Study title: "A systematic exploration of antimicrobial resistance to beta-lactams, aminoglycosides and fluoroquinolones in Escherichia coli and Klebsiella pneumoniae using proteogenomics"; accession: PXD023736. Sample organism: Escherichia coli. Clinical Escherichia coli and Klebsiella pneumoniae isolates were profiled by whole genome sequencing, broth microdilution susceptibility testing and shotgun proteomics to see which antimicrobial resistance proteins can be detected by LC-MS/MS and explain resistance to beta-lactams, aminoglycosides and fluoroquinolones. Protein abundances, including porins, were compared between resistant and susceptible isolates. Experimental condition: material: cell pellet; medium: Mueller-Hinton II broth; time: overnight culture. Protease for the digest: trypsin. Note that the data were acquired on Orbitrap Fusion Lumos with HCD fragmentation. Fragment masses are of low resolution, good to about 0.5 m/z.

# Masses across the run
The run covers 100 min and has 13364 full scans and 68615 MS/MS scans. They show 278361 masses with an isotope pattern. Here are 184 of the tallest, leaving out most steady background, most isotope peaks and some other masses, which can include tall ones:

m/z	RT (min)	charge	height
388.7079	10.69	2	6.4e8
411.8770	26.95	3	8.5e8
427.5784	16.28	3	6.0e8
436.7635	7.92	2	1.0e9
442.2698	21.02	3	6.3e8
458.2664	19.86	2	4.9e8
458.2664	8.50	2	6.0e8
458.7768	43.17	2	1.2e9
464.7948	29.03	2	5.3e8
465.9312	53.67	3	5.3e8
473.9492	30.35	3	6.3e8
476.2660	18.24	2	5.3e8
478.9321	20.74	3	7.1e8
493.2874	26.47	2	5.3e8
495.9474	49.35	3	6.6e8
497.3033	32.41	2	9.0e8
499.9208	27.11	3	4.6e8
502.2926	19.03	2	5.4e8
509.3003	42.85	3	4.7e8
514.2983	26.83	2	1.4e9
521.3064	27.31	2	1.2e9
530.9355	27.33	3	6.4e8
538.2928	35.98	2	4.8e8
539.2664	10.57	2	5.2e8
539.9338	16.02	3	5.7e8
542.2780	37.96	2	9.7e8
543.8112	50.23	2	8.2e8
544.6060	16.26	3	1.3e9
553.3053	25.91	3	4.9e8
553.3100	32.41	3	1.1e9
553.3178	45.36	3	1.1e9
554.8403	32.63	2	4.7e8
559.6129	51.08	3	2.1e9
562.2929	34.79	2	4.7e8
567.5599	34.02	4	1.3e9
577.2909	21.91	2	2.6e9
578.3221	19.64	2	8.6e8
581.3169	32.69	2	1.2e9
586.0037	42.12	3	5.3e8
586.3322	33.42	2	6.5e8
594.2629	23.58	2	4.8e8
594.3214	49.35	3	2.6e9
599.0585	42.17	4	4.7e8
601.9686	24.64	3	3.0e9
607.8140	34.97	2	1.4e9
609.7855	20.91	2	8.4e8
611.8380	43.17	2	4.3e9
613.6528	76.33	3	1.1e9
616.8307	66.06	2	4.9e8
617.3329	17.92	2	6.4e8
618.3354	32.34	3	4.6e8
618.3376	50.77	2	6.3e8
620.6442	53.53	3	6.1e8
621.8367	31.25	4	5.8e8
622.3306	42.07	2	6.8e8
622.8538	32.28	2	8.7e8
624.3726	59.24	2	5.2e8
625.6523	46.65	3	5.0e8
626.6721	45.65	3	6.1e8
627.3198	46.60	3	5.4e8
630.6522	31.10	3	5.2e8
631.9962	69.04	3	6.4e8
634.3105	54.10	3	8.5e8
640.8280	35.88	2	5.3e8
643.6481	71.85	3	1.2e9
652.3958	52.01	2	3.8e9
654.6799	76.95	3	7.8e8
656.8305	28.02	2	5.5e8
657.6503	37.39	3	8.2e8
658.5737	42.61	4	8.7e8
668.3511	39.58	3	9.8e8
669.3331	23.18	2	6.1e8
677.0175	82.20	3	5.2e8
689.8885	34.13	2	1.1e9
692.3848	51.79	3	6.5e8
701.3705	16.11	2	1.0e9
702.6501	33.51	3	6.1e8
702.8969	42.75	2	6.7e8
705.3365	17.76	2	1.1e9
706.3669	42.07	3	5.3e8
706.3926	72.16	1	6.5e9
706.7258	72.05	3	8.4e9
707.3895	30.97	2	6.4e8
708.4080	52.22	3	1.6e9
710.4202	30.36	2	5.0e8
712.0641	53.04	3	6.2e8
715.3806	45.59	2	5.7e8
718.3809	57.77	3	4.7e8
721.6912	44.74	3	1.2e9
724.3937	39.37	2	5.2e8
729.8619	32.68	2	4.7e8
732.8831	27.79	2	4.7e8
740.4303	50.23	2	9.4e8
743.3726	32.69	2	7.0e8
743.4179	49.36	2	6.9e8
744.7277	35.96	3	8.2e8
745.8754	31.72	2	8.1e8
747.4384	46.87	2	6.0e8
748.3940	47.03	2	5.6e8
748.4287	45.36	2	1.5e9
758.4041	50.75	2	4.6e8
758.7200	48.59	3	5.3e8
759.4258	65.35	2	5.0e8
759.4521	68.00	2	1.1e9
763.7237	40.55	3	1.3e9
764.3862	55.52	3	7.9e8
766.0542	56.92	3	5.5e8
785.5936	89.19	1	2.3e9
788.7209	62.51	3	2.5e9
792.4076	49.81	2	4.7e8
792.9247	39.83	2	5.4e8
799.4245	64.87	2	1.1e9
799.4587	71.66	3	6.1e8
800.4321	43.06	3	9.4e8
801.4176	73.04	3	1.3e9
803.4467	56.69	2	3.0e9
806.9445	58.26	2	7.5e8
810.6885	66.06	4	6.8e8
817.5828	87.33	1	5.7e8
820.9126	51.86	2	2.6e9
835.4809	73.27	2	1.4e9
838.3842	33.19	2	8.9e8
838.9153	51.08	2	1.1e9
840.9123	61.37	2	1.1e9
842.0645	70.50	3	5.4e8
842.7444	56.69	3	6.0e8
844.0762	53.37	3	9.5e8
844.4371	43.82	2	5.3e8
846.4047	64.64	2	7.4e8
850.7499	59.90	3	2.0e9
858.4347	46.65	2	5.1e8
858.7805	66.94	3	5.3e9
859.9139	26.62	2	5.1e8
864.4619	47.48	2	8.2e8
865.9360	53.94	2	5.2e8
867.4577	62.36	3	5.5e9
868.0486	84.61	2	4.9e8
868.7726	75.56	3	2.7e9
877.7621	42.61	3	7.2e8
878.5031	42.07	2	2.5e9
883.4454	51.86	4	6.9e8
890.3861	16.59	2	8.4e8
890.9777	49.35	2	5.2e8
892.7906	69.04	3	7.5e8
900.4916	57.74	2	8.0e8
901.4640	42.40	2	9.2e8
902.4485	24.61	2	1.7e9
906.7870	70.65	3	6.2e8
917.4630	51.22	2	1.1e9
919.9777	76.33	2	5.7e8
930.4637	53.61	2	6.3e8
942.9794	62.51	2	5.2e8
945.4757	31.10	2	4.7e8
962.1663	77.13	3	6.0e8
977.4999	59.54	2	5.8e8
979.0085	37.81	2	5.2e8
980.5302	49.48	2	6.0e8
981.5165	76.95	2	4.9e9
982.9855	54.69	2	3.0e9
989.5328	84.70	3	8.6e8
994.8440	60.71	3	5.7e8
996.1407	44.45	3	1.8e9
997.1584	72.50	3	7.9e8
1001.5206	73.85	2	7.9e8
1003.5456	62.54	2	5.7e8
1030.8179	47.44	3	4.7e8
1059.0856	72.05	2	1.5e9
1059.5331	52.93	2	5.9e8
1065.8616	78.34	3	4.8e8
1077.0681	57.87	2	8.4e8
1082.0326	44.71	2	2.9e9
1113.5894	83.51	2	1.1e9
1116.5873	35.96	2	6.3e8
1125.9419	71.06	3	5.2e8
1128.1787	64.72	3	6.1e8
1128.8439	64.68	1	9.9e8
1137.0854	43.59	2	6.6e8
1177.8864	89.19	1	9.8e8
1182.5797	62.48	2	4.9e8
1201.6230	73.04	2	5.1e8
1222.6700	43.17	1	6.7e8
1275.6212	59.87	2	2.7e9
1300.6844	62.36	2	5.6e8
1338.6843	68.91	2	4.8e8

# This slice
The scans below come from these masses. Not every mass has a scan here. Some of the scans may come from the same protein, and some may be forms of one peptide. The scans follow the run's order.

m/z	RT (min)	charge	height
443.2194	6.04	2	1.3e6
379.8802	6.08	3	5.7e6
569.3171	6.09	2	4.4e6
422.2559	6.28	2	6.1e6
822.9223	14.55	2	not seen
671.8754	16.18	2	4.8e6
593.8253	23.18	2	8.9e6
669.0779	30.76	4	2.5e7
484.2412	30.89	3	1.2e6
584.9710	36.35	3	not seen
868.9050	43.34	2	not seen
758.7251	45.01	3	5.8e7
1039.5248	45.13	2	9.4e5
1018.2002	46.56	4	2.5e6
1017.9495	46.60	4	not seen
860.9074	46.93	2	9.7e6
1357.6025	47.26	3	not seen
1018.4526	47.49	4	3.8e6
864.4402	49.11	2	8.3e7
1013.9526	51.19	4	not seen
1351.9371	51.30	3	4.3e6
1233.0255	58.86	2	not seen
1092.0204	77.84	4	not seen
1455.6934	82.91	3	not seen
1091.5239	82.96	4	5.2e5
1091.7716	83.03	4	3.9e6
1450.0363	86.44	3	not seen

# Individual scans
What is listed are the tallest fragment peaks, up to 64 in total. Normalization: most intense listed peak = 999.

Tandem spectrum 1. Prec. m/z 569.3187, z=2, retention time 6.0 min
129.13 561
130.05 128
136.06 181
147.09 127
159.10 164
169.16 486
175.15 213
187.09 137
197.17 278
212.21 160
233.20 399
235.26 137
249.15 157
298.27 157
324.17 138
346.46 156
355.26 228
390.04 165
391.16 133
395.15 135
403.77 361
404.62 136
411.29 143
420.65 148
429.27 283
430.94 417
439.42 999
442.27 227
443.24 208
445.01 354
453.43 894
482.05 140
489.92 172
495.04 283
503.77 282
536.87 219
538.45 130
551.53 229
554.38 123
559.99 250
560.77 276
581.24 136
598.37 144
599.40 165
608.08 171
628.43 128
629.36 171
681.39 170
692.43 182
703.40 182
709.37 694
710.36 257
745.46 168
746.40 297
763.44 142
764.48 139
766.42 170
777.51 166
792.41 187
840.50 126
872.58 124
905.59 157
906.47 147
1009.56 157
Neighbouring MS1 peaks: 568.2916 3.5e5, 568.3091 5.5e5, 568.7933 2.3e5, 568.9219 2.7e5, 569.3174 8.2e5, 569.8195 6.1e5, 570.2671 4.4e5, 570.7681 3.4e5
Peak annotations: [(453.43, "b8++"), (709.37, "b6"), (169.16, "b2-NH3"), (233.20, "y2"), (403.77, "b7++"), (429.27, "y4"), (710.36, "b6 M+1"), (692.43, "b6-NH3"), (1009.56, "y9"), (905.59, "b8"), (298.27, "b3-NH3"), (411.29, "y4-H2O"), (554.38, "b5-H2O")]
Candidate peptides:
- KGEKEHPVTL (prob. 99%)

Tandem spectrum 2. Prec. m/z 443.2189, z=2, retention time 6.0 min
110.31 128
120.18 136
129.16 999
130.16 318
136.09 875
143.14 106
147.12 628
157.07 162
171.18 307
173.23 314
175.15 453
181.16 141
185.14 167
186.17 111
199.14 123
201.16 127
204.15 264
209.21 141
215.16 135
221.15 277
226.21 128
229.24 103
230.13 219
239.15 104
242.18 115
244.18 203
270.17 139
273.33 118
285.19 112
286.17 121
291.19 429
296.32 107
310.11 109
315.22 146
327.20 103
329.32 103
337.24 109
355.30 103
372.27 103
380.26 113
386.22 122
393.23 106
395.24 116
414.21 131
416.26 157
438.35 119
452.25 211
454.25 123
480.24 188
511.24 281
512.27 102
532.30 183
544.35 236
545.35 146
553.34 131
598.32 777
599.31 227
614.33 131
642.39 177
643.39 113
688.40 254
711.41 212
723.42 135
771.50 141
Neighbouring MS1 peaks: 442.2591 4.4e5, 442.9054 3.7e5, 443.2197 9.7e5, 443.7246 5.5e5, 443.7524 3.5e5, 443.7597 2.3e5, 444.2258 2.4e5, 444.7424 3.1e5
Peak annotations: [(129.16, "y1-H2O"), (136.09, "imm(Y)"), (598.32, "y6"), (147.12, "y1 or a2"), (175.15, "b2"), (291.19, "y3"), (511.24, "y5"), (204.15, "y2"), (599.31, "y6 M+1"), (711.41, "y7"), (157.07, "b2-H2O"), (270.17, "b3-H2O"), (414.21, "b5-H2O"), (454.25, "y4"), (512.27, "y5 M+1")]
Candidate peptides:
- SSISGYSGK (prob. 99%)

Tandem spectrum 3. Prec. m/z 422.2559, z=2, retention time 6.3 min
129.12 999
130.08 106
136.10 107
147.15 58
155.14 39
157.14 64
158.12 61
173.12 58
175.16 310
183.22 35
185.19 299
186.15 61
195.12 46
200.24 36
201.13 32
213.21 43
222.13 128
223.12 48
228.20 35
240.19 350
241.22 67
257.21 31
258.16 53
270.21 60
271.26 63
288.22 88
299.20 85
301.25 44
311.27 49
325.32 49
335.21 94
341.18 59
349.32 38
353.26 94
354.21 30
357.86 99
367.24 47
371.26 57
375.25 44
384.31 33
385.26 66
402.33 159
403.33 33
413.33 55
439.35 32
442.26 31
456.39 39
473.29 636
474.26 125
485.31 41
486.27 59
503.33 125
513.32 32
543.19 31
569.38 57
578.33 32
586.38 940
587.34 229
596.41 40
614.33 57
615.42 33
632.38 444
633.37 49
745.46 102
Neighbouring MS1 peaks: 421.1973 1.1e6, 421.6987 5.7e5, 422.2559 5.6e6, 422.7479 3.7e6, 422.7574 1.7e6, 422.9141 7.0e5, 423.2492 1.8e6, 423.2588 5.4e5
Peak annotations: [(586.38, "y5"), (473.29, "y4"), (240.19, "b2-H2O"), (175.16, "y1"), (587.34, "y5 M+1"), (402.33, "y3"), (474.26, "y4 M+1"), (357.86, "y6++"), (335.21, "b6++"), (353.26, "b3-H2O"), (288.22, "y2"), (385.26, "y3-NH3"), (157.14, "y1-H2O"), (270.21, "y2-H2O"), (569.38, "y5-NH3"), (371.26, "b3"), (258.16, "b2"), (403.33, "y3 M+1"), (442.26, "b4")]
Candidate peptides:
- EKLANLR (prob. 99%)

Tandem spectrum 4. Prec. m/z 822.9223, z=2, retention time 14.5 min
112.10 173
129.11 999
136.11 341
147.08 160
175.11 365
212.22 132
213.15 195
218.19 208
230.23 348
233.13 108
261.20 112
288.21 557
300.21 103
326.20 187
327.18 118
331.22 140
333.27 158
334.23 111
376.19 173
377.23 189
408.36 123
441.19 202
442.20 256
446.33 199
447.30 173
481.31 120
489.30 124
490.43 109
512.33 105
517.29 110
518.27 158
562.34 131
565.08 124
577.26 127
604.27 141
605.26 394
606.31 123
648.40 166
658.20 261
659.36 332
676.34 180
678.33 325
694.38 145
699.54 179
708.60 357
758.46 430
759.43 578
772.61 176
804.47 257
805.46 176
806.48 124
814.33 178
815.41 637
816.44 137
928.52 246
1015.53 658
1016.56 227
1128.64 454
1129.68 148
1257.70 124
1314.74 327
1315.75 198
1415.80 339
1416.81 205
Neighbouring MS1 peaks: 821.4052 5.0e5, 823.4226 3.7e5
Peak annotations: [(1015.53, "y8"), (815.41, "y6"), (288.21, "y2"), (1128.64, "y9"), (175.11, "y1"), (708.60, "y12++"), (230.23, "b2"), (1415.80, "y12"), (1314.74, "y11"), (678.33, "y5"), (928.52, "y7"), (1016.56, "y8 M+1"), (1416.81, "y12 M+1"), (1315.75, "y11 M+1"), (213.15, "b2-NH3"), (699.54, "y12-H2O++ or b7-H2O"), (772.61, "y13++"), (518.27, "y4"), (1129.68, "y9 M+1"), (331.22, "b3"), (816.44, "y6 M+1"), (212.22, "b2-H2O"), (489.30, "a5"), (565.08, "y9++"), (1257.70, "y10"), (517.29, "b5")]
Candidate peptides:
- TKTGELSIHC[Carbamidomethyl]TELR (prob. 99%)

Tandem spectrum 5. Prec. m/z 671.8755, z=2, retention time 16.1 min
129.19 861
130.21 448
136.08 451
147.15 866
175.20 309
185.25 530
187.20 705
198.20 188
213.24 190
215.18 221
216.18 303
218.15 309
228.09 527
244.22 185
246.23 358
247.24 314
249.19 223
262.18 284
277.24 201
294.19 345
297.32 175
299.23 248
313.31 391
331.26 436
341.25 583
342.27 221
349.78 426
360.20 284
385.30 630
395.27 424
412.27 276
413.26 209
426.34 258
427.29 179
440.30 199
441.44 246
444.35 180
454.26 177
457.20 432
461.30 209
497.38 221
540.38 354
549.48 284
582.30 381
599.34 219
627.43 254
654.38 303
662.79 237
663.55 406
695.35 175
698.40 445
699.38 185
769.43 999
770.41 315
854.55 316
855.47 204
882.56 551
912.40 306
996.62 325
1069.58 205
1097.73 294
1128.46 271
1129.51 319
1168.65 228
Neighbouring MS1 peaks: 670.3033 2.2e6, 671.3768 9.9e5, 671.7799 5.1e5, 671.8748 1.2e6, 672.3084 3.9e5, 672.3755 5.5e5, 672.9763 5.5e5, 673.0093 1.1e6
Peak annotations: [(769.43, "b9"), (147.15, "y1"), (129.19, "a1"), (385.30, "b9++"), (882.56, "b10"), (698.40, "b8"), (457.20, "b5"), (349.78, "b8++ or y7-H2O++"), (246.23, "y2"), (996.62, "b11"), (1129.51, "y12"), (770.41, "b9 M+1"), (1097.73, "b12"), (549.48, "b12++"), (627.43, "b7 or y6-H2O"), (662.79, "prec-H2O++"), (1168.65, "y13-H2O or a13"), (497.38, "b6-NH3"), (342.27, "b4"), (461.30, "y4"), (1069.58, "a12"), (440.30, "b5-NH3"), (699.38, "b8 M+1")]
Candidate peptides:
- RGGADGIAAINTVK (prob. 99%)

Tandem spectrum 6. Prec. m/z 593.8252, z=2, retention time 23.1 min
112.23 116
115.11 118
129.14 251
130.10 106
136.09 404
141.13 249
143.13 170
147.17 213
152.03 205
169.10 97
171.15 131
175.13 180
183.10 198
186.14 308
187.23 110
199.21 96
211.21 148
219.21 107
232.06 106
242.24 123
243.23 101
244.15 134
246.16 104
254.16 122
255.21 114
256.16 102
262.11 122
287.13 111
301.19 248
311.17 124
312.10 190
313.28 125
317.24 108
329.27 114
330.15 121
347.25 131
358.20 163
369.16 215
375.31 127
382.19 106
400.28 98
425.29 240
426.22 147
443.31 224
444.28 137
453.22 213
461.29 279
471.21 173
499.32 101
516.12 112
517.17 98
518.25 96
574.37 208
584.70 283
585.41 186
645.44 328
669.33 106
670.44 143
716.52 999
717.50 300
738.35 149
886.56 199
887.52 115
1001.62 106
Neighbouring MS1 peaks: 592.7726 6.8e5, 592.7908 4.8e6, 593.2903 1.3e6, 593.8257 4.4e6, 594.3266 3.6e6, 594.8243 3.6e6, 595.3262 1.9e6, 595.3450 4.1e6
Against scan 5, this peptide measures about 156.10 Da lighter. Recurring here: scan 5's y1, y2 and y4. Shifted by that mass: that scan's b4 to 186.14 (b3 here), b5 to 301.19 (b4 here).
Peak annotations: [(716.52, "y7"), (645.44, "y6"), (186.14, "b3"), (717.50, "y7 M+1"), (461.29, "y4"), (129.14, "y1-H2O"), (301.19, "b4"), (443.31, "y4-H2O or a6"), (147.17, "y1"), (453.22, "b6-H2O"), (574.37, "y5"), (886.56, "y9"), (471.21, "b6"), (358.20, "b5"), (347.25, "y3"), (330.15, "a5"), (115.11, "b2"), (887.52, "y9 M+1"), (329.27, "y3-H2O"), (1001.62, "y10"), (246.16, "y2")]
Candidate peptides:
- GGADGIAAINTVK (prob. 99%)

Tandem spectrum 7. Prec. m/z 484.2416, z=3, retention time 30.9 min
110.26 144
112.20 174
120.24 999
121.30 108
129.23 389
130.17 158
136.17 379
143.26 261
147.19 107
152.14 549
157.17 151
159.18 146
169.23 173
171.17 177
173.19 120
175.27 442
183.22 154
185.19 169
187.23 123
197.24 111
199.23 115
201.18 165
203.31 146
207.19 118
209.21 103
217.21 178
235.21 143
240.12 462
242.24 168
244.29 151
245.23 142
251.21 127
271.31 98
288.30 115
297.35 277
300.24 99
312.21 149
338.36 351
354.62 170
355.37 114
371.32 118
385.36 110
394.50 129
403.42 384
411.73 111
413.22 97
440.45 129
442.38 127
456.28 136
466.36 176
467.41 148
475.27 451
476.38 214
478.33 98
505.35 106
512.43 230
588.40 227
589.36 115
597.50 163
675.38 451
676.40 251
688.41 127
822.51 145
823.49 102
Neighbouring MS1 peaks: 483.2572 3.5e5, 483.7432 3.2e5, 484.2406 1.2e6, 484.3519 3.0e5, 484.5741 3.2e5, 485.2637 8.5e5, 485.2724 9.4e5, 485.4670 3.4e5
Peak annotations: [(120.24, "imm(F)"), (240.12, "b2-H2O or y3++"), (175.27, "y1"), (403.42, "y6++"), (512.43, "y8++"), (597.50, "y10++"), (478.33, "y3")]
Candidate peptides:
- EQGIAFPN[Deamidated]DFRR (prob. 95%)

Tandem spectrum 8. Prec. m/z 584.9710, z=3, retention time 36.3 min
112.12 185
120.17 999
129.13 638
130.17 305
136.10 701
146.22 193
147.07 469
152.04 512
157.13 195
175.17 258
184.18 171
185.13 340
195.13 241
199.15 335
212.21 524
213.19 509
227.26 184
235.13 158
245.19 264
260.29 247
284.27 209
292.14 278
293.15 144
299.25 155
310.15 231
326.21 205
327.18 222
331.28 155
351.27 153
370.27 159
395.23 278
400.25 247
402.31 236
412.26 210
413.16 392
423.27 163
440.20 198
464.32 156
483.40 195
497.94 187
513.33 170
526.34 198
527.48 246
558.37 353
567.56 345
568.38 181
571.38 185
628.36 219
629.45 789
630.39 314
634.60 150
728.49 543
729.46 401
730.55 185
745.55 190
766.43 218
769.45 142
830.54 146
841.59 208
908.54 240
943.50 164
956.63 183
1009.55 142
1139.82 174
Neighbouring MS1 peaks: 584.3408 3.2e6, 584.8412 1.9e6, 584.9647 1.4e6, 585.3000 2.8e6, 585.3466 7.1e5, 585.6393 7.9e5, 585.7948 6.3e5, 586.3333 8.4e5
Peak annotations: [(120.17, "imm(F)"), (129.13, "y1-H2O"), (147.07, "y1"), (245.19, "b2-H2O"), (400.25, "b3"), (571.38, "y10++"), (513.33, "b4"), (235.13, "a2"), (464.32, "y4"), (351.27, "y3"), (769.45, "y7")]
Candidate peptides:
- FDHLVKEDTGFIGFK (prob. 99%)

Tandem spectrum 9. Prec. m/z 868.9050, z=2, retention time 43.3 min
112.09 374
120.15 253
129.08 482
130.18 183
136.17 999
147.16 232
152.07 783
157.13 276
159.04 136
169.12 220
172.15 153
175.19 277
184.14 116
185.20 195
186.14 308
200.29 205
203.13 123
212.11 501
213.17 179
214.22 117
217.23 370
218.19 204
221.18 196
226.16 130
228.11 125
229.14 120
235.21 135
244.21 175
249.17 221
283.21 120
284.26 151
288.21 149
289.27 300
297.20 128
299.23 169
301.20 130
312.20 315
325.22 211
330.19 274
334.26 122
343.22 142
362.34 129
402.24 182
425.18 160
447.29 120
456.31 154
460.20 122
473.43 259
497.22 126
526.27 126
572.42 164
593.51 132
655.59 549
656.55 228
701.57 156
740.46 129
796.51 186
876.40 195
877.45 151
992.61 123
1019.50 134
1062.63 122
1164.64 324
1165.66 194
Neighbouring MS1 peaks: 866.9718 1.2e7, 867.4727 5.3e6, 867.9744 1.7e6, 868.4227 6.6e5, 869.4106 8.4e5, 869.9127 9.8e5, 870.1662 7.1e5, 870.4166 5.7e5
Peak annotations: [(129.08, "y1-H2O"), (1164.64, "y11"), (289.27, "y3"), (473.43, "y5"), (120.15, "a1"), (147.16, "y1"), (249.17, "b2"), (200.29, "y2-H2O"), (218.19, "y2"), (221.18, "a2"), (876.40, "b8"), (1165.66, "y11 M+1"), (402.24, "y4"), (572.42, "y6"), (701.57, "y7"), (456.31, "y5-NH3"), (1019.50, "b9-NH3"), (992.61, "y9"), (460.20, "b4")]
Candidate peptides:
- M[Oxidation]TPNIGDMC[Carbamidomethyl]EVALAAK (prob. 98%)

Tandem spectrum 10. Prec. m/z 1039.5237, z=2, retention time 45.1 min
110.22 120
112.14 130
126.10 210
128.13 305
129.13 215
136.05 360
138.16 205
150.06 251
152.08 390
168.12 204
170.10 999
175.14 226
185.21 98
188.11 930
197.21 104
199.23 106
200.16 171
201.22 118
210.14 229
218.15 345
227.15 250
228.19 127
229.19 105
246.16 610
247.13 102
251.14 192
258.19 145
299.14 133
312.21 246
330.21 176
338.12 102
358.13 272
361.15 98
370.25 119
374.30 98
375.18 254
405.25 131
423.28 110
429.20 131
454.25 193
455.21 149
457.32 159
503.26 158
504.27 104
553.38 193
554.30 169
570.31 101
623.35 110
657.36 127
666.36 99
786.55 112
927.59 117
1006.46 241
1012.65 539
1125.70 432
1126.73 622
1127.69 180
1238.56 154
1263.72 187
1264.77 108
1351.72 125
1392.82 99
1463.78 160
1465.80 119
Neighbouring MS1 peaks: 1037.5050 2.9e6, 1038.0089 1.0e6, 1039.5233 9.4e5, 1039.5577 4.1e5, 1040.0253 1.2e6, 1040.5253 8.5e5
Peak annotations: [(246.16, "b2"), (1125.70, "y10"), (218.15, "a2"), (358.13, "b3-NH3"), (375.18, "b3"), (175.14, "y1"), (503.26, "b4"), (657.36, "y6"), (110.22, "imm(H)"), (786.55, "y7")]
Candidate peptides:
- NMEQIAEHPLEENLAALR (prob. 90%)

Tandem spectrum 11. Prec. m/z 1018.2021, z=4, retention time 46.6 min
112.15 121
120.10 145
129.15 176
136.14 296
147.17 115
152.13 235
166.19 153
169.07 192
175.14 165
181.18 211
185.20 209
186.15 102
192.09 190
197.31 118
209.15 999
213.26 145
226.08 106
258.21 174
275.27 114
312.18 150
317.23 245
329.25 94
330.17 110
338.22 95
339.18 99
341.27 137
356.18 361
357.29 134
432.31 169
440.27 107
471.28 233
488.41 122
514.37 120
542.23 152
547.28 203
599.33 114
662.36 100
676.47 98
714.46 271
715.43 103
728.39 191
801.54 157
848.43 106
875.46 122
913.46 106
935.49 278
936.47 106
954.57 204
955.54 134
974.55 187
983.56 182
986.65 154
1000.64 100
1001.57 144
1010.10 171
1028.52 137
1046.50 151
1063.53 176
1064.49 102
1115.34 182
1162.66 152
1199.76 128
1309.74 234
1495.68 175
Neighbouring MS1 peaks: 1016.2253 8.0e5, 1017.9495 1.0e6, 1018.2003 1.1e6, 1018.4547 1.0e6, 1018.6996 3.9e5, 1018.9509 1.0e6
Peak annotations: [(714.46, "y6"), (471.28, "y4-NH3"), (185.20, "a2"), (129.15, "y1-H2O"), (258.21, "y2-H2O"), (1010.10, "y19++"), (801.54, "y7"), (986.65, "y9"), (120.10, "imm(F)"), (213.26, "b2"), (1028.52, "b10"), (341.27, "b3"), (488.41, "y4"), (147.17, "y1"), (599.33, "y5-H2O"), (715.43, "y6 M+1")]
Candidate peptides:
- LVQEAGADMIEC[Carbamidomethyl]NFSC[Carbamidomethyl]PQM[Oxidation]TSHAMGSDVGQSPELVEK selected as M+1 (prob. 50%)
- LVQEAGADM[Oxidation]IEC[Carbamidomethyl]NFSC[Carbamidomethyl]PQMTSHAMGSDVGQSPELVEK selected as M+1 (prob. 20%)
- LVQEAGADMIEC[Carbamidomethyl]NFSC[Carbamidomethyl]PQMTSHAM[Oxidation]GSDVGQSPELVEK selected as M+1 (prob. 10%)
The fragments leave the site open.

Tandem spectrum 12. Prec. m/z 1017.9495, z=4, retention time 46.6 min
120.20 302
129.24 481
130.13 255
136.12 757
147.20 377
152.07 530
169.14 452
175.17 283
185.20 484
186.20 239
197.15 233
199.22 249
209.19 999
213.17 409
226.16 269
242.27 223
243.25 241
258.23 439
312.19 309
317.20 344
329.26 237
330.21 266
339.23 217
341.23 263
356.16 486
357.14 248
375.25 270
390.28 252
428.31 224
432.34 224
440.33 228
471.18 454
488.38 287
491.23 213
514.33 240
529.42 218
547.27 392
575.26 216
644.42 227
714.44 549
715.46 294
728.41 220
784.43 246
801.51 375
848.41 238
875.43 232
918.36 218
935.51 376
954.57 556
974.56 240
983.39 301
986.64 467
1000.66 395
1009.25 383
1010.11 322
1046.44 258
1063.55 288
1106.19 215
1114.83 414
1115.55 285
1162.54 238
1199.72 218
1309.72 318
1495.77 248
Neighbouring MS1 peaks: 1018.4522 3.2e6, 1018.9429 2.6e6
Peak annotations: [(714.44, "y6"), (185.20, "a2"), (129.24, "y1-H2O"), (986.64, "y9"), (258.23, "y2-H2O"), (213.17, "b2"), (147.20, "y1"), (801.51, "y7"), (120.20, "imm(F)"), (715.46, "y6 M+1"), (488.38, "y4"), (375.25, "y3"), (341.23, "b3"), (784.43, "b8"), (644.42, "y12++"), (918.36, "y25+++")]
Candidate peptides:
- LVQEAGADMIEC[Carbamidomethyl]NFSC[Carbamidomethyl]PQMTSHAM[Oxidation]GSDVGQSPELVEK (prob. 30%)
- LVQEAGADM[Oxidation]IEC[Carbamidomethyl]NFSC[Carbamidomethyl]PQMTSHAMGSDVGQSPELVEK (prob. 30%)
- LVQEAGADMIEC[Carbamidomethyl]NFSC[Carbamidomethyl]PQM[Oxidation]TSHAMGSDVGQSPELVEK (prob. 30%)
The fragments leave the site open.

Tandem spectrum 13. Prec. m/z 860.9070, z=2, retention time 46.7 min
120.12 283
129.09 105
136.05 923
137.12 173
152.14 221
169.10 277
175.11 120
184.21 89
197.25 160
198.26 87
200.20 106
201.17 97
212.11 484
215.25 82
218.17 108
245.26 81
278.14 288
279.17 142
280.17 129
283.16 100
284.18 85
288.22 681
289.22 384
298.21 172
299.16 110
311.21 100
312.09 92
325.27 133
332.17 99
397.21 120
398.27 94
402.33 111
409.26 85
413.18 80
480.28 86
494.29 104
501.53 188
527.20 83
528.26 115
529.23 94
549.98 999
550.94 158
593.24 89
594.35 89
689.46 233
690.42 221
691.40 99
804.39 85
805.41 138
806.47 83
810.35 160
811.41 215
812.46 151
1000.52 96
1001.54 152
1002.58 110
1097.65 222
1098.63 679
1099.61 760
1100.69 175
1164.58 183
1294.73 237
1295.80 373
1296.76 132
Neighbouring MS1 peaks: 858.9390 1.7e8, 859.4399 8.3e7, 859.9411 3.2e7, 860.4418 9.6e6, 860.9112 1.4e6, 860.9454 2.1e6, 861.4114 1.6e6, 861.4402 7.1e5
Against scan 9, this peptide measures about 16.00 Da lighter. Recurring here: that scan's y2, y4 and y11.
Peak annotations: [(1164.58, "y11"), (402.33, "y4"), (218.17, "y2"), (200.20, "y2-H2O"), (129.09, "y1-H2O")]
Candidate peptides:
- MTPNIGDMC[Carbamidomethyl]EVALAAK (prob. 90%)

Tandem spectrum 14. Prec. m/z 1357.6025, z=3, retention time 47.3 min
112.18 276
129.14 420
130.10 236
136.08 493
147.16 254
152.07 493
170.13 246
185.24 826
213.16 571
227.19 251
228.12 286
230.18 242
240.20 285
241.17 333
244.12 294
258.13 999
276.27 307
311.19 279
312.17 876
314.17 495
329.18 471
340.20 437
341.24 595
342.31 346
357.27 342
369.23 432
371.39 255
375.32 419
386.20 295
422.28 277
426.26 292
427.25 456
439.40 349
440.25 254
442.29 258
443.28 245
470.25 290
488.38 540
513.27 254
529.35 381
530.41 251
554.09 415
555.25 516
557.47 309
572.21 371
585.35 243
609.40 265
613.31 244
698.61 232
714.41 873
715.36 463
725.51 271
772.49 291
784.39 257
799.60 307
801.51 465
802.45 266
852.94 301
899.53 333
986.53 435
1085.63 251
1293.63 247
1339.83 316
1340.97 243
Peak annotations: [(714.41, "y6"), (185.24, "a2"), (341.24, "b3"), (213.16, "b2"), (488.38, "y4"), (801.51, "y7"), (715.36, "y6 M+1"), (986.53, "y9"), (129.14, "y1-H2O"), (375.32, "y3"), (276.27, "y2"), (470.25, "b4"), (802.45, "y7 M+1"), (442.29, "a4"), (784.39, "b8"), (147.16, "y1"), (1085.63, "y10")]
Candidate peptides:
- LVQEAGADMIEC[Carbamidomethyl]NFSC[Carbamidomethyl]PQMTSHAM[Oxidation]GSDVGQSPELVEK selected as M+2 (prob. 40%)
- LVQEAGADMIEC[Carbamidomethyl]NFSC[Carbamidomethyl]PQM[Oxidation]TSHAMGSDVGQSPELVEK selected as M+2 (prob. 25%)
- LVQEAGADM[Oxidation]IEC[Carbamidomethyl]NFSC[Carbamidomethyl]PQMTSHAMGSDVGQSPELVEK selected as M+2 (prob. 20%)
The fragments leave the site open.

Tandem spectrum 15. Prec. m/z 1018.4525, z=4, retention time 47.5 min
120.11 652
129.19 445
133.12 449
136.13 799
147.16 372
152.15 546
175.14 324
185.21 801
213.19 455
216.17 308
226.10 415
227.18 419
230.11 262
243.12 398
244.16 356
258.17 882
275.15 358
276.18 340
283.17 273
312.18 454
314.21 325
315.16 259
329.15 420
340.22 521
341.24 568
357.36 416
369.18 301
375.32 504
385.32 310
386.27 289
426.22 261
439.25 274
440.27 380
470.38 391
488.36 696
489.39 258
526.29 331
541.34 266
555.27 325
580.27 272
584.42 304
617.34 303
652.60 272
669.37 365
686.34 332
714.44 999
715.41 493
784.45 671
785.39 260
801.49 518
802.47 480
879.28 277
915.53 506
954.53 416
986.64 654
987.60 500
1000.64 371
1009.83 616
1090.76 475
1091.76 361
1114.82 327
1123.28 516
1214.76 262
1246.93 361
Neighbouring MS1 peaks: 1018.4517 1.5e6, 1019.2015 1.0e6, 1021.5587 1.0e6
Peak annotations: [(714.44, "y6"), (185.21, "a2"), (488.36, "y4"), (784.45, "b8"), (986.64, "y9"), (120.11, "imm(F)"), (341.24, "b3"), (801.49, "y7"), (915.53, "b9"), (375.32, "y3"), (987.60, "y9 M+1"), (715.41, "y6 M+1"), (213.19, "b2"), (129.19, "y1-H2O"), (470.38, "b4"), (147.16, "y1"), (669.37, "b7"), (276.18, "y2"), (617.34, "y5"), (580.27, "b6-H2O"), (541.34, "b5"), (785.39, "b8 M+1"), (489.39, "y4 M+1")]
Candidate peptides:
- LVQEAGADMIEC[Carbamidomethyl]NFSC[Carbamidomethyl]PQMTSHAM[Oxidation]GSDVGQSPELVEK selected as M+2 (prob. 50%)
- LVQEAGADMIEC[Carbamidomethyl]NFSC[Carbamidomethyl]PQM[Oxidation]TSHAMGSDVGQSPELVEK selected as M+2 (prob. 30%)
The fragments leave the site open.

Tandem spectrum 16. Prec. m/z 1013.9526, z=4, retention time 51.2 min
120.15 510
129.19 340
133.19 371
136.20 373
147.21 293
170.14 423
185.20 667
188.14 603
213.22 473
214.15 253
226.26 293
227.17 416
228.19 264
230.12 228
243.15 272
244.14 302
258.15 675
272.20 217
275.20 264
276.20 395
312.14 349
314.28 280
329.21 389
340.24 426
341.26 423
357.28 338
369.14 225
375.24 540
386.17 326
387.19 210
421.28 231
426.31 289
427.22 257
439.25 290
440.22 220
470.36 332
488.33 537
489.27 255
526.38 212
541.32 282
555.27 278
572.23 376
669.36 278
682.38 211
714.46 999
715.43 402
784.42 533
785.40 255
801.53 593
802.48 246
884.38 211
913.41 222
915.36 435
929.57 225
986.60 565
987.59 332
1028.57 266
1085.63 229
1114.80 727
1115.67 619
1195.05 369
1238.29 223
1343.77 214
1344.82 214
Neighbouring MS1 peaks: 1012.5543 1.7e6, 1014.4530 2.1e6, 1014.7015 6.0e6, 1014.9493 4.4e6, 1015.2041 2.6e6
Peak annotations: [(714.46, "y6"), (1114.80, "y21++"), (185.20, "a2"), (188.14, "y3++"), (801.53, "y7"), (986.60, "y9"), (375.24, "y3"), (488.33, "y4"), (784.42, "b8"), (120.15, "imm(F)"), (213.22, "b2"), (915.36, "b9"), (715.43, "y6 M+1"), (276.20, "y2"), (129.19, "y1-H2O"), (470.36, "b4"), (987.59, "y9 M+1"), (147.21, "y1"), (541.32, "b5"), (669.36, "b7"), (1028.57, "b10"), (785.40, "b8 M+1"), (802.48, "y7 M+1"), (1085.63, "y10"), (929.57, "y8"), (1238.29, "y23++"), (1344.82, "y13")]
Candidate peptides:
- LVQEAGADMIEC[Carbamidomethyl]NFSC[Carbamidomethyl]PQMTSHAMGSDVGQSPELVEK (prob. 99%)

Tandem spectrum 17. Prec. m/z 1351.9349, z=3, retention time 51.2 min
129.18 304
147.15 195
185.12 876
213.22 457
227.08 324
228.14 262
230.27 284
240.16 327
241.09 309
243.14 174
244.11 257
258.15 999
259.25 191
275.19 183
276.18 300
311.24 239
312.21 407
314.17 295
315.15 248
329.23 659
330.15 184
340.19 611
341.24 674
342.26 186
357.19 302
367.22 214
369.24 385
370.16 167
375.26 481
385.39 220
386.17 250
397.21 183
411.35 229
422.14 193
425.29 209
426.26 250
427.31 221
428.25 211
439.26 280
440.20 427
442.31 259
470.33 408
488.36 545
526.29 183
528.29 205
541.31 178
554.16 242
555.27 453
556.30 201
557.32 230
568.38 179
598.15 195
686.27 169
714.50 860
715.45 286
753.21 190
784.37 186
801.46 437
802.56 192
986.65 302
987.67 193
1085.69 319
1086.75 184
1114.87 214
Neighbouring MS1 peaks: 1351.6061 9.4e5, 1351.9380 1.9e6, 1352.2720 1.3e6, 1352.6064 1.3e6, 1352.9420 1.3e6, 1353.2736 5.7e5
Peak annotations: [(185.12, "a2"), (714.50, "y6"), (341.24, "b3"), (488.36, "y4"), (375.26, "y3"), (213.22, "b2"), (801.46, "y7"), (470.33, "b4"), (1085.69, "y10"), (129.18, "y1-H2O"), (986.65, "y9"), (276.18, "y2"), (715.45, "y6 M+1"), (442.31, "a4"), (1114.87, "y21++"), (147.15, "y1"), (987.67, "y9 M+1"), (802.56, "y7 M+1"), (784.37, "b8"), (1086.75, "y10 M+1"), (541.31, "b5")]
Candidate peptides:
- LVQEAGADMIEC[Carbamidomethyl]NFSC[Carbamidomethyl]PQMTSHAMGSDVGQSPELVEK selected as M+1 (prob. 85%)

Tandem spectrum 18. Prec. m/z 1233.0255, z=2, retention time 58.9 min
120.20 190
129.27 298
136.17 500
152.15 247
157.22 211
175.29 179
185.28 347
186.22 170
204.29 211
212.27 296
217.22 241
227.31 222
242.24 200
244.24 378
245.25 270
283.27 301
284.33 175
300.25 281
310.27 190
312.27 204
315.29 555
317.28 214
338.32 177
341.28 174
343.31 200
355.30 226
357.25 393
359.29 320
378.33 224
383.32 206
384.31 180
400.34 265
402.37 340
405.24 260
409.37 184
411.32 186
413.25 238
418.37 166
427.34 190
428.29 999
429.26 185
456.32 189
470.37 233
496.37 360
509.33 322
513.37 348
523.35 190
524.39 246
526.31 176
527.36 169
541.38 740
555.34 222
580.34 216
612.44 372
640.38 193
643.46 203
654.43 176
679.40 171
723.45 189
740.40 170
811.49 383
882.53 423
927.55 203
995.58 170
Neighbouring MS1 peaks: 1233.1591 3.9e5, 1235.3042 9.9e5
Peak annotations: [(428.29, "a4"), (136.17, "imm(Y)"), (509.33, "y4"), (359.29, "b3"), (129.27, "y1-H2O"), (217.22, "a2"), (378.33, "y3"), (227.31, "b2-H2O"), (456.32, "b4"), (341.28, "b3-H2O")]
Candidate peptides:
- FPNPFC[Carbamidomethyl]LSSSPVGNC[Carbamidomethyl]YEMC[Carbamidomethyl]AK (prob. 90%)

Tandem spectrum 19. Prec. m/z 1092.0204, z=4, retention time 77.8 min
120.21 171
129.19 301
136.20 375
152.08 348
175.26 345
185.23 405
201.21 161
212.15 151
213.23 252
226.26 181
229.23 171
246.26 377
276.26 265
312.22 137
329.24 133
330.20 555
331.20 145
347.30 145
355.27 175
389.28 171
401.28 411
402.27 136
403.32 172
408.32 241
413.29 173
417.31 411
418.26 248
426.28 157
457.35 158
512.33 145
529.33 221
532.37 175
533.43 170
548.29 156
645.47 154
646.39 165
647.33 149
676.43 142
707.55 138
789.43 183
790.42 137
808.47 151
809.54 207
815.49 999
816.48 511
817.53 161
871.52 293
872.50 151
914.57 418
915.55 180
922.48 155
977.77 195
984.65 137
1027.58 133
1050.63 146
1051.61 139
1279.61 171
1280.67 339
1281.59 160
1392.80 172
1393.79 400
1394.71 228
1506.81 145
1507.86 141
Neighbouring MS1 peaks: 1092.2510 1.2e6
Peak annotations: [(815.49, "y7"), (330.20, "b6++"), (816.48, "y7 M+1"), (914.57, "y8"), (185.23, "a2"), (136.20, "imm(Y)"), (175.26, "y1"), (213.23, "b2"), (408.32, "y7++"), (915.55, "y8 M+1"), (403.32, "y3"), (120.21, "imm(F)"), (457.35, "b4"), (1027.58, "y9")]
Candidate peptides:
- IVEDMASGLSHYLADQGFDSLQEM[Oxidation]VGLANNNIVPAEDLDR selected as M+2 (prob. 30%)
- IVEDM[Oxidation]ASGLSHYLADQGFDSLQEMVGLANNNIVPAEDLDR selected as M+2 (prob. 20%)
The fragments leave the site open.

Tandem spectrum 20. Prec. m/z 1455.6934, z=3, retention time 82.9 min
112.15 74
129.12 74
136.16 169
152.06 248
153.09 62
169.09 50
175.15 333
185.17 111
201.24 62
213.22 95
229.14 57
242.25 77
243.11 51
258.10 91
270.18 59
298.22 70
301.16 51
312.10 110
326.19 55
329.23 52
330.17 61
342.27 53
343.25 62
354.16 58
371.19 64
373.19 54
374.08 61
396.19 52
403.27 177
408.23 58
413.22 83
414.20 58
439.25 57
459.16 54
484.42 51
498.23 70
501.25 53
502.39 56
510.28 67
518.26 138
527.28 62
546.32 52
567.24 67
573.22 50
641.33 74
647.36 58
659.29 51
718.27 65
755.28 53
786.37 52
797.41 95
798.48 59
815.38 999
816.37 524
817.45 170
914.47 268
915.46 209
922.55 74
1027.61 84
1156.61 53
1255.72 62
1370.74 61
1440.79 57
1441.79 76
Peak annotations: [(815.38, "y7"), (816.37, "y7 M+1"), (175.15, "y1"), (914.47, "y8"), (403.27, "y3"), (136.16, "imm(Y)"), (518.26, "y4"), (185.17, "a2"), (213.22, "b2"), (797.41, "y7-H2O"), (1027.61, "y9"), (641.33, "b6-H2O"), (718.27, "y6"), (1255.72, "y11"), (408.23, "y7++"), (647.36, "y5"), (1440.79, "y13"), (439.25, "b4-H2O"), (342.27, "b3"), (501.25, "y4-NH3"), (659.29, "b6")]
Candidate peptides:
- IVEDMASGLSHYLADQGFDSLQEM[Oxidation]VGLANNNIVPAEDLDR selected as M+2 (prob. 55%)
- IVEDMASGLSHYLADQGFDSLQEM[Oxidation]VGLAN[Deamidated]NNIVPAEDLDR selected as M+1 (prob. 20%)
A deamidated peptide is hard to tell from a heavier isotope of the unmodified one.

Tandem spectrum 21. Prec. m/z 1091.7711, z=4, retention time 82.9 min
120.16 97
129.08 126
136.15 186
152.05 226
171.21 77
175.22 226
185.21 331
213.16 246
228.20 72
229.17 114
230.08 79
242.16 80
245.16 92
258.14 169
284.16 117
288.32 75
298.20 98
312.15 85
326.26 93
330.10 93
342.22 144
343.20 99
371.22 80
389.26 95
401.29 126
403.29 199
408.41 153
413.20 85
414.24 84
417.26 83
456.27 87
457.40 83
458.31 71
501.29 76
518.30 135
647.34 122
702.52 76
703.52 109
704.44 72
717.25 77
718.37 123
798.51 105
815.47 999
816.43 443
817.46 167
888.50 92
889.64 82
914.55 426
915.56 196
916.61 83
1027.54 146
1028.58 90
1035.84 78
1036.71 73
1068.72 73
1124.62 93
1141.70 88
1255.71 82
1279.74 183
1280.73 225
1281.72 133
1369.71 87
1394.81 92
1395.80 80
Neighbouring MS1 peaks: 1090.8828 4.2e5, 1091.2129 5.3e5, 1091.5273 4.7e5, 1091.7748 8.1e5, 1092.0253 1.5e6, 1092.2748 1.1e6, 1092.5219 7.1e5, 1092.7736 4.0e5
Peak annotations: [(815.47, "y7"), (816.43, "y7 M+1"), (914.55, "y8"), (185.21, "a2"), (213.16, "b2"), (175.22, "y1"), (403.29, "y3"), (915.56, "y8 M+1"), (136.15, "imm(Y)"), (1279.74, "y23-H2O++"), (408.41, "y7++"), (1027.54, "y9"), (342.22, "b3"), (518.30, "y4"), (718.37, "y6"), (647.34, "y5"), (229.17, "b4++"), (120.16, "imm(F)"), (1124.62, "y10-NH3"), (888.50, "a9"), (1028.58, "y9 M+1"), (1141.70, "y10"), (1369.71, "y12"), (1255.71, "y11"), (501.29, "y4-NH3")]
Candidate peptides:
- IVEDMASGLSHYLADQGFDSLQEM[Oxidation]VGLANNNIVPAEDLDR selected as M+1 (prob. 65%)
- IVEDM[Oxidation]ASGLSHYLADQGFDSLQEMVGLANNNIVPAEDLDR selected as M+1 (prob. 25%)
The fragments leave the site open.

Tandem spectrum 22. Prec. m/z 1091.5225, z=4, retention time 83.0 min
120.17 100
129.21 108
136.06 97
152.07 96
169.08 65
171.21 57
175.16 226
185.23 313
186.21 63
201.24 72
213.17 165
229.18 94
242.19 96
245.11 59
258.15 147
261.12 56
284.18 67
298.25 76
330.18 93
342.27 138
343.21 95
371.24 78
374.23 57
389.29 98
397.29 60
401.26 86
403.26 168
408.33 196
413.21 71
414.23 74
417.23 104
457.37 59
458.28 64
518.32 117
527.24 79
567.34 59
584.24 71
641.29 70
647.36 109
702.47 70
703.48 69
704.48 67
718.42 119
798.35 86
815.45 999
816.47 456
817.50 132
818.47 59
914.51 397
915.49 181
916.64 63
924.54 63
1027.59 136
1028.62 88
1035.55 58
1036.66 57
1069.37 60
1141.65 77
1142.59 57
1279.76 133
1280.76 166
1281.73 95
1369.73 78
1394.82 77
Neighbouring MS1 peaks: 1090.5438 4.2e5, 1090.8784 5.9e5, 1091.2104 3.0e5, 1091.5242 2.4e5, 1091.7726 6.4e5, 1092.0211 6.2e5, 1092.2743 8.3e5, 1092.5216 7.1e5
Peak annotations: [(815.45, "y7"), (816.47, "y7 M+1"), (914.51, "y8"), (185.23, "a2"), (175.16, "y1"), (408.33, "y7++"), (915.49, "y8 M+1"), (403.26, "y3"), (213.17, "b2"), (342.27, "b3"), (1027.59, "y9"), (1279.76, "y23-H2O++"), (718.42, "y6"), (518.32, "y4"), (647.36, "y5"), (120.17, "imm(F)"), (136.06, "imm(Y)"), (229.18, "b4++"), (330.18, "b6++"), (1028.62, "y9 M+1"), (798.35, "y7-NH3"), (1369.73, "y12"), (1141.65, "y10"), (641.29, "b6-H2O"), (457.37, "b4"), (1142.59, "y10 M+1")]
Candidate peptides:
- IVEDMASGLSHYLADQGFDSLQEM[Oxidation]VGLANNNIVPAEDLDR (prob. 75%)
- IVEDM[Oxidation]ASGLSHYLADQGFDSLQEMVGLANNNIVPAEDLDR (prob. 15%)
The fragments leave the site open.

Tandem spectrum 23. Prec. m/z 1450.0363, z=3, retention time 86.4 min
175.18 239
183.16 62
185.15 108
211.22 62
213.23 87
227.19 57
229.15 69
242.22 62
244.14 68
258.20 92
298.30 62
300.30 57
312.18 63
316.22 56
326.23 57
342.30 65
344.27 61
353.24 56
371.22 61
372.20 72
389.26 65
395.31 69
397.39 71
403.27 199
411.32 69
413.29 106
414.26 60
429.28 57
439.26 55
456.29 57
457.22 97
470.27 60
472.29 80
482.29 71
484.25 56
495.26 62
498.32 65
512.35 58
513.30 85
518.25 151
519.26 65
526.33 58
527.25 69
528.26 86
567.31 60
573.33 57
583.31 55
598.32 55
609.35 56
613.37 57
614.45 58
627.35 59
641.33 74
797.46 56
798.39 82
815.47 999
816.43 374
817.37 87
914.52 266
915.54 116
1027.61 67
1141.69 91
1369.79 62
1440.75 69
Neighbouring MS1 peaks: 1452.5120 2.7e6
Peak annotations: [(815.47, "y7"), (816.43, "y7 M+1"), (914.52, "y8"), (175.18, "y1"), (403.27, "y3"), (518.25, "y4"), (915.54, "y8 M+1"), (185.15, "a2"), (457.22, "b4"), (1141.69, "y10"), (213.23, "b2"), (798.39, "y7-NH3"), (641.33, "b6-H2O"), (1440.75, "y13"), (1027.61, "y9"), (342.30, "b3"), (519.26, "y4 M+1"), (1369.79, "y12"), (429.28, "a4"), (797.46, "y7-H2O"), (439.26, "b4-H2O")]
Candidate peptides:
- IVEDMASGLSHYLADQGFDSLQEMVGLANNNIVPAEDLDR selected as M+1 (prob. 85%)

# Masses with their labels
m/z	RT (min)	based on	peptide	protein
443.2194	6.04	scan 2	SSISGYSGK	preA
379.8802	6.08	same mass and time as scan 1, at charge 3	KGEKEHPVTL	preA
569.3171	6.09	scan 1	KGEKEHPVTL	preA
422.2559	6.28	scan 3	EKLANLR	lysS
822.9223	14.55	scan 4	TKTGELSIHC[Carbamidomethyl]TELR	lysS
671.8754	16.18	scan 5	RGGADGIAAINTVK	preA
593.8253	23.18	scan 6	GGADGIAAINTVK	preA
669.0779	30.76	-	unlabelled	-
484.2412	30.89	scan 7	EQGIAFPN[Deamidated]DFRR	lysS
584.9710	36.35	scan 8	FDHLVKEDTGFIGFK	preA
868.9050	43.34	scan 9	M[Oxidation]TPNIGDMC[Carbamidomethyl]EVALAAK	preA
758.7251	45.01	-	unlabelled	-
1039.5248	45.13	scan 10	NMEQIAEHPLEENLAALR	preA
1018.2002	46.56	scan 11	LVQEAGADMIEC[Carbamidomethyl]NFSC[Carbamidomethyl]PQM[Oxidation]TSHAMGSDVGQSPELVEK selected as M+1 (site uncertain)	preA
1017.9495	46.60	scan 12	LVQEAGADMIEC[Carbamidomethyl]NFSC[Carbamidomethyl]PQMTSHAM[Oxidation]GSDVGQSPELVEK (site uncertain)	preA
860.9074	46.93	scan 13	MTPNIGDMC[Carbamidomethyl]EVALAAK	preA
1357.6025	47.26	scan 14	LVQEAGADMIEC[Carbamidomethyl]NFSC[Carbamidomethyl]PQMTSHAM[Oxidation]GSDVGQSPELVEK selected as M+2 (site uncertain)	preA
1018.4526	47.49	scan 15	LVQEAGADMIEC[Carbamidomethyl]NFSC[Carbamidomethyl]PQMTSHAM[Oxidation]GSDVGQSPELVEK selected as M+2 (only a guess)	preA, if the peptide is right
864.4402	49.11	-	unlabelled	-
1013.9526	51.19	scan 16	LVQEAGADMIEC[Carbamidomethyl]NFSC[Carbamidomethyl]PQMTSHAMGSDVGQSPELVEK	preA
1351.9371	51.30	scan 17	LVQEAGADMIEC[Carbamidomethyl]NFSC[Carbamidomethyl]PQMTSHAMGSDVGQSPELVEK selected as M+1	preA
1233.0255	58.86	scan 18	FPNPFC[Carbamidomethyl]LSSSPVGNC[Carbamidomethyl]YEMC[Carbamidomethyl]AK	preA
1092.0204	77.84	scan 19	IVEDMASGLSHYLADQGFDSLQEM[Oxidation]VGLANNNIVPAEDLDR selected as M+2 (only a guess)	preA, if the peptide is right
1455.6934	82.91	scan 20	IVEDMASGLSHYLADQGFDSLQEM[Oxidation]VGLANNNIVPAEDLDR selected as M+2 (uncertain)	preA, if the peptide is right
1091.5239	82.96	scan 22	IVEDMASGLSHYLADQGFDSLQEM[Oxidation]VGLANNNIVPAEDLDR (site uncertain)	preA
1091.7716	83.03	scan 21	IVEDMASGLSHYLADQGFDSLQEM[Oxidation]VGLANNNIVPAEDLDR selected as M+1 (site uncertain)	preA
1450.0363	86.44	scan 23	IVEDMASGLSHYLADQGFDSLQEMVGLANNNIVPAEDLDR selected as M+1	preA

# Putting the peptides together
- Scans 1, 2, 5, 6, 8, 9, 10, 11, 12, 13, 14, 16, 17, 18, 21, 22 and 23: 10 peptides of NAD-dependent dihydropyrimidine dehydrogenase subunit PreA (preA, Q8X643). These scans cover residues 15-35, 61-93, 122-158, 175-204, 224-232, 292-331 and 402-411 of its 411 residues. Scans 15, 19 and 20 may belong here too.
- Scans 3, 4 and 7: 3 peptides of Lysine--tRNA ligase (lysS, P0A8N3). These scans cover residues 24-42 and 131-144 of its 505 residues.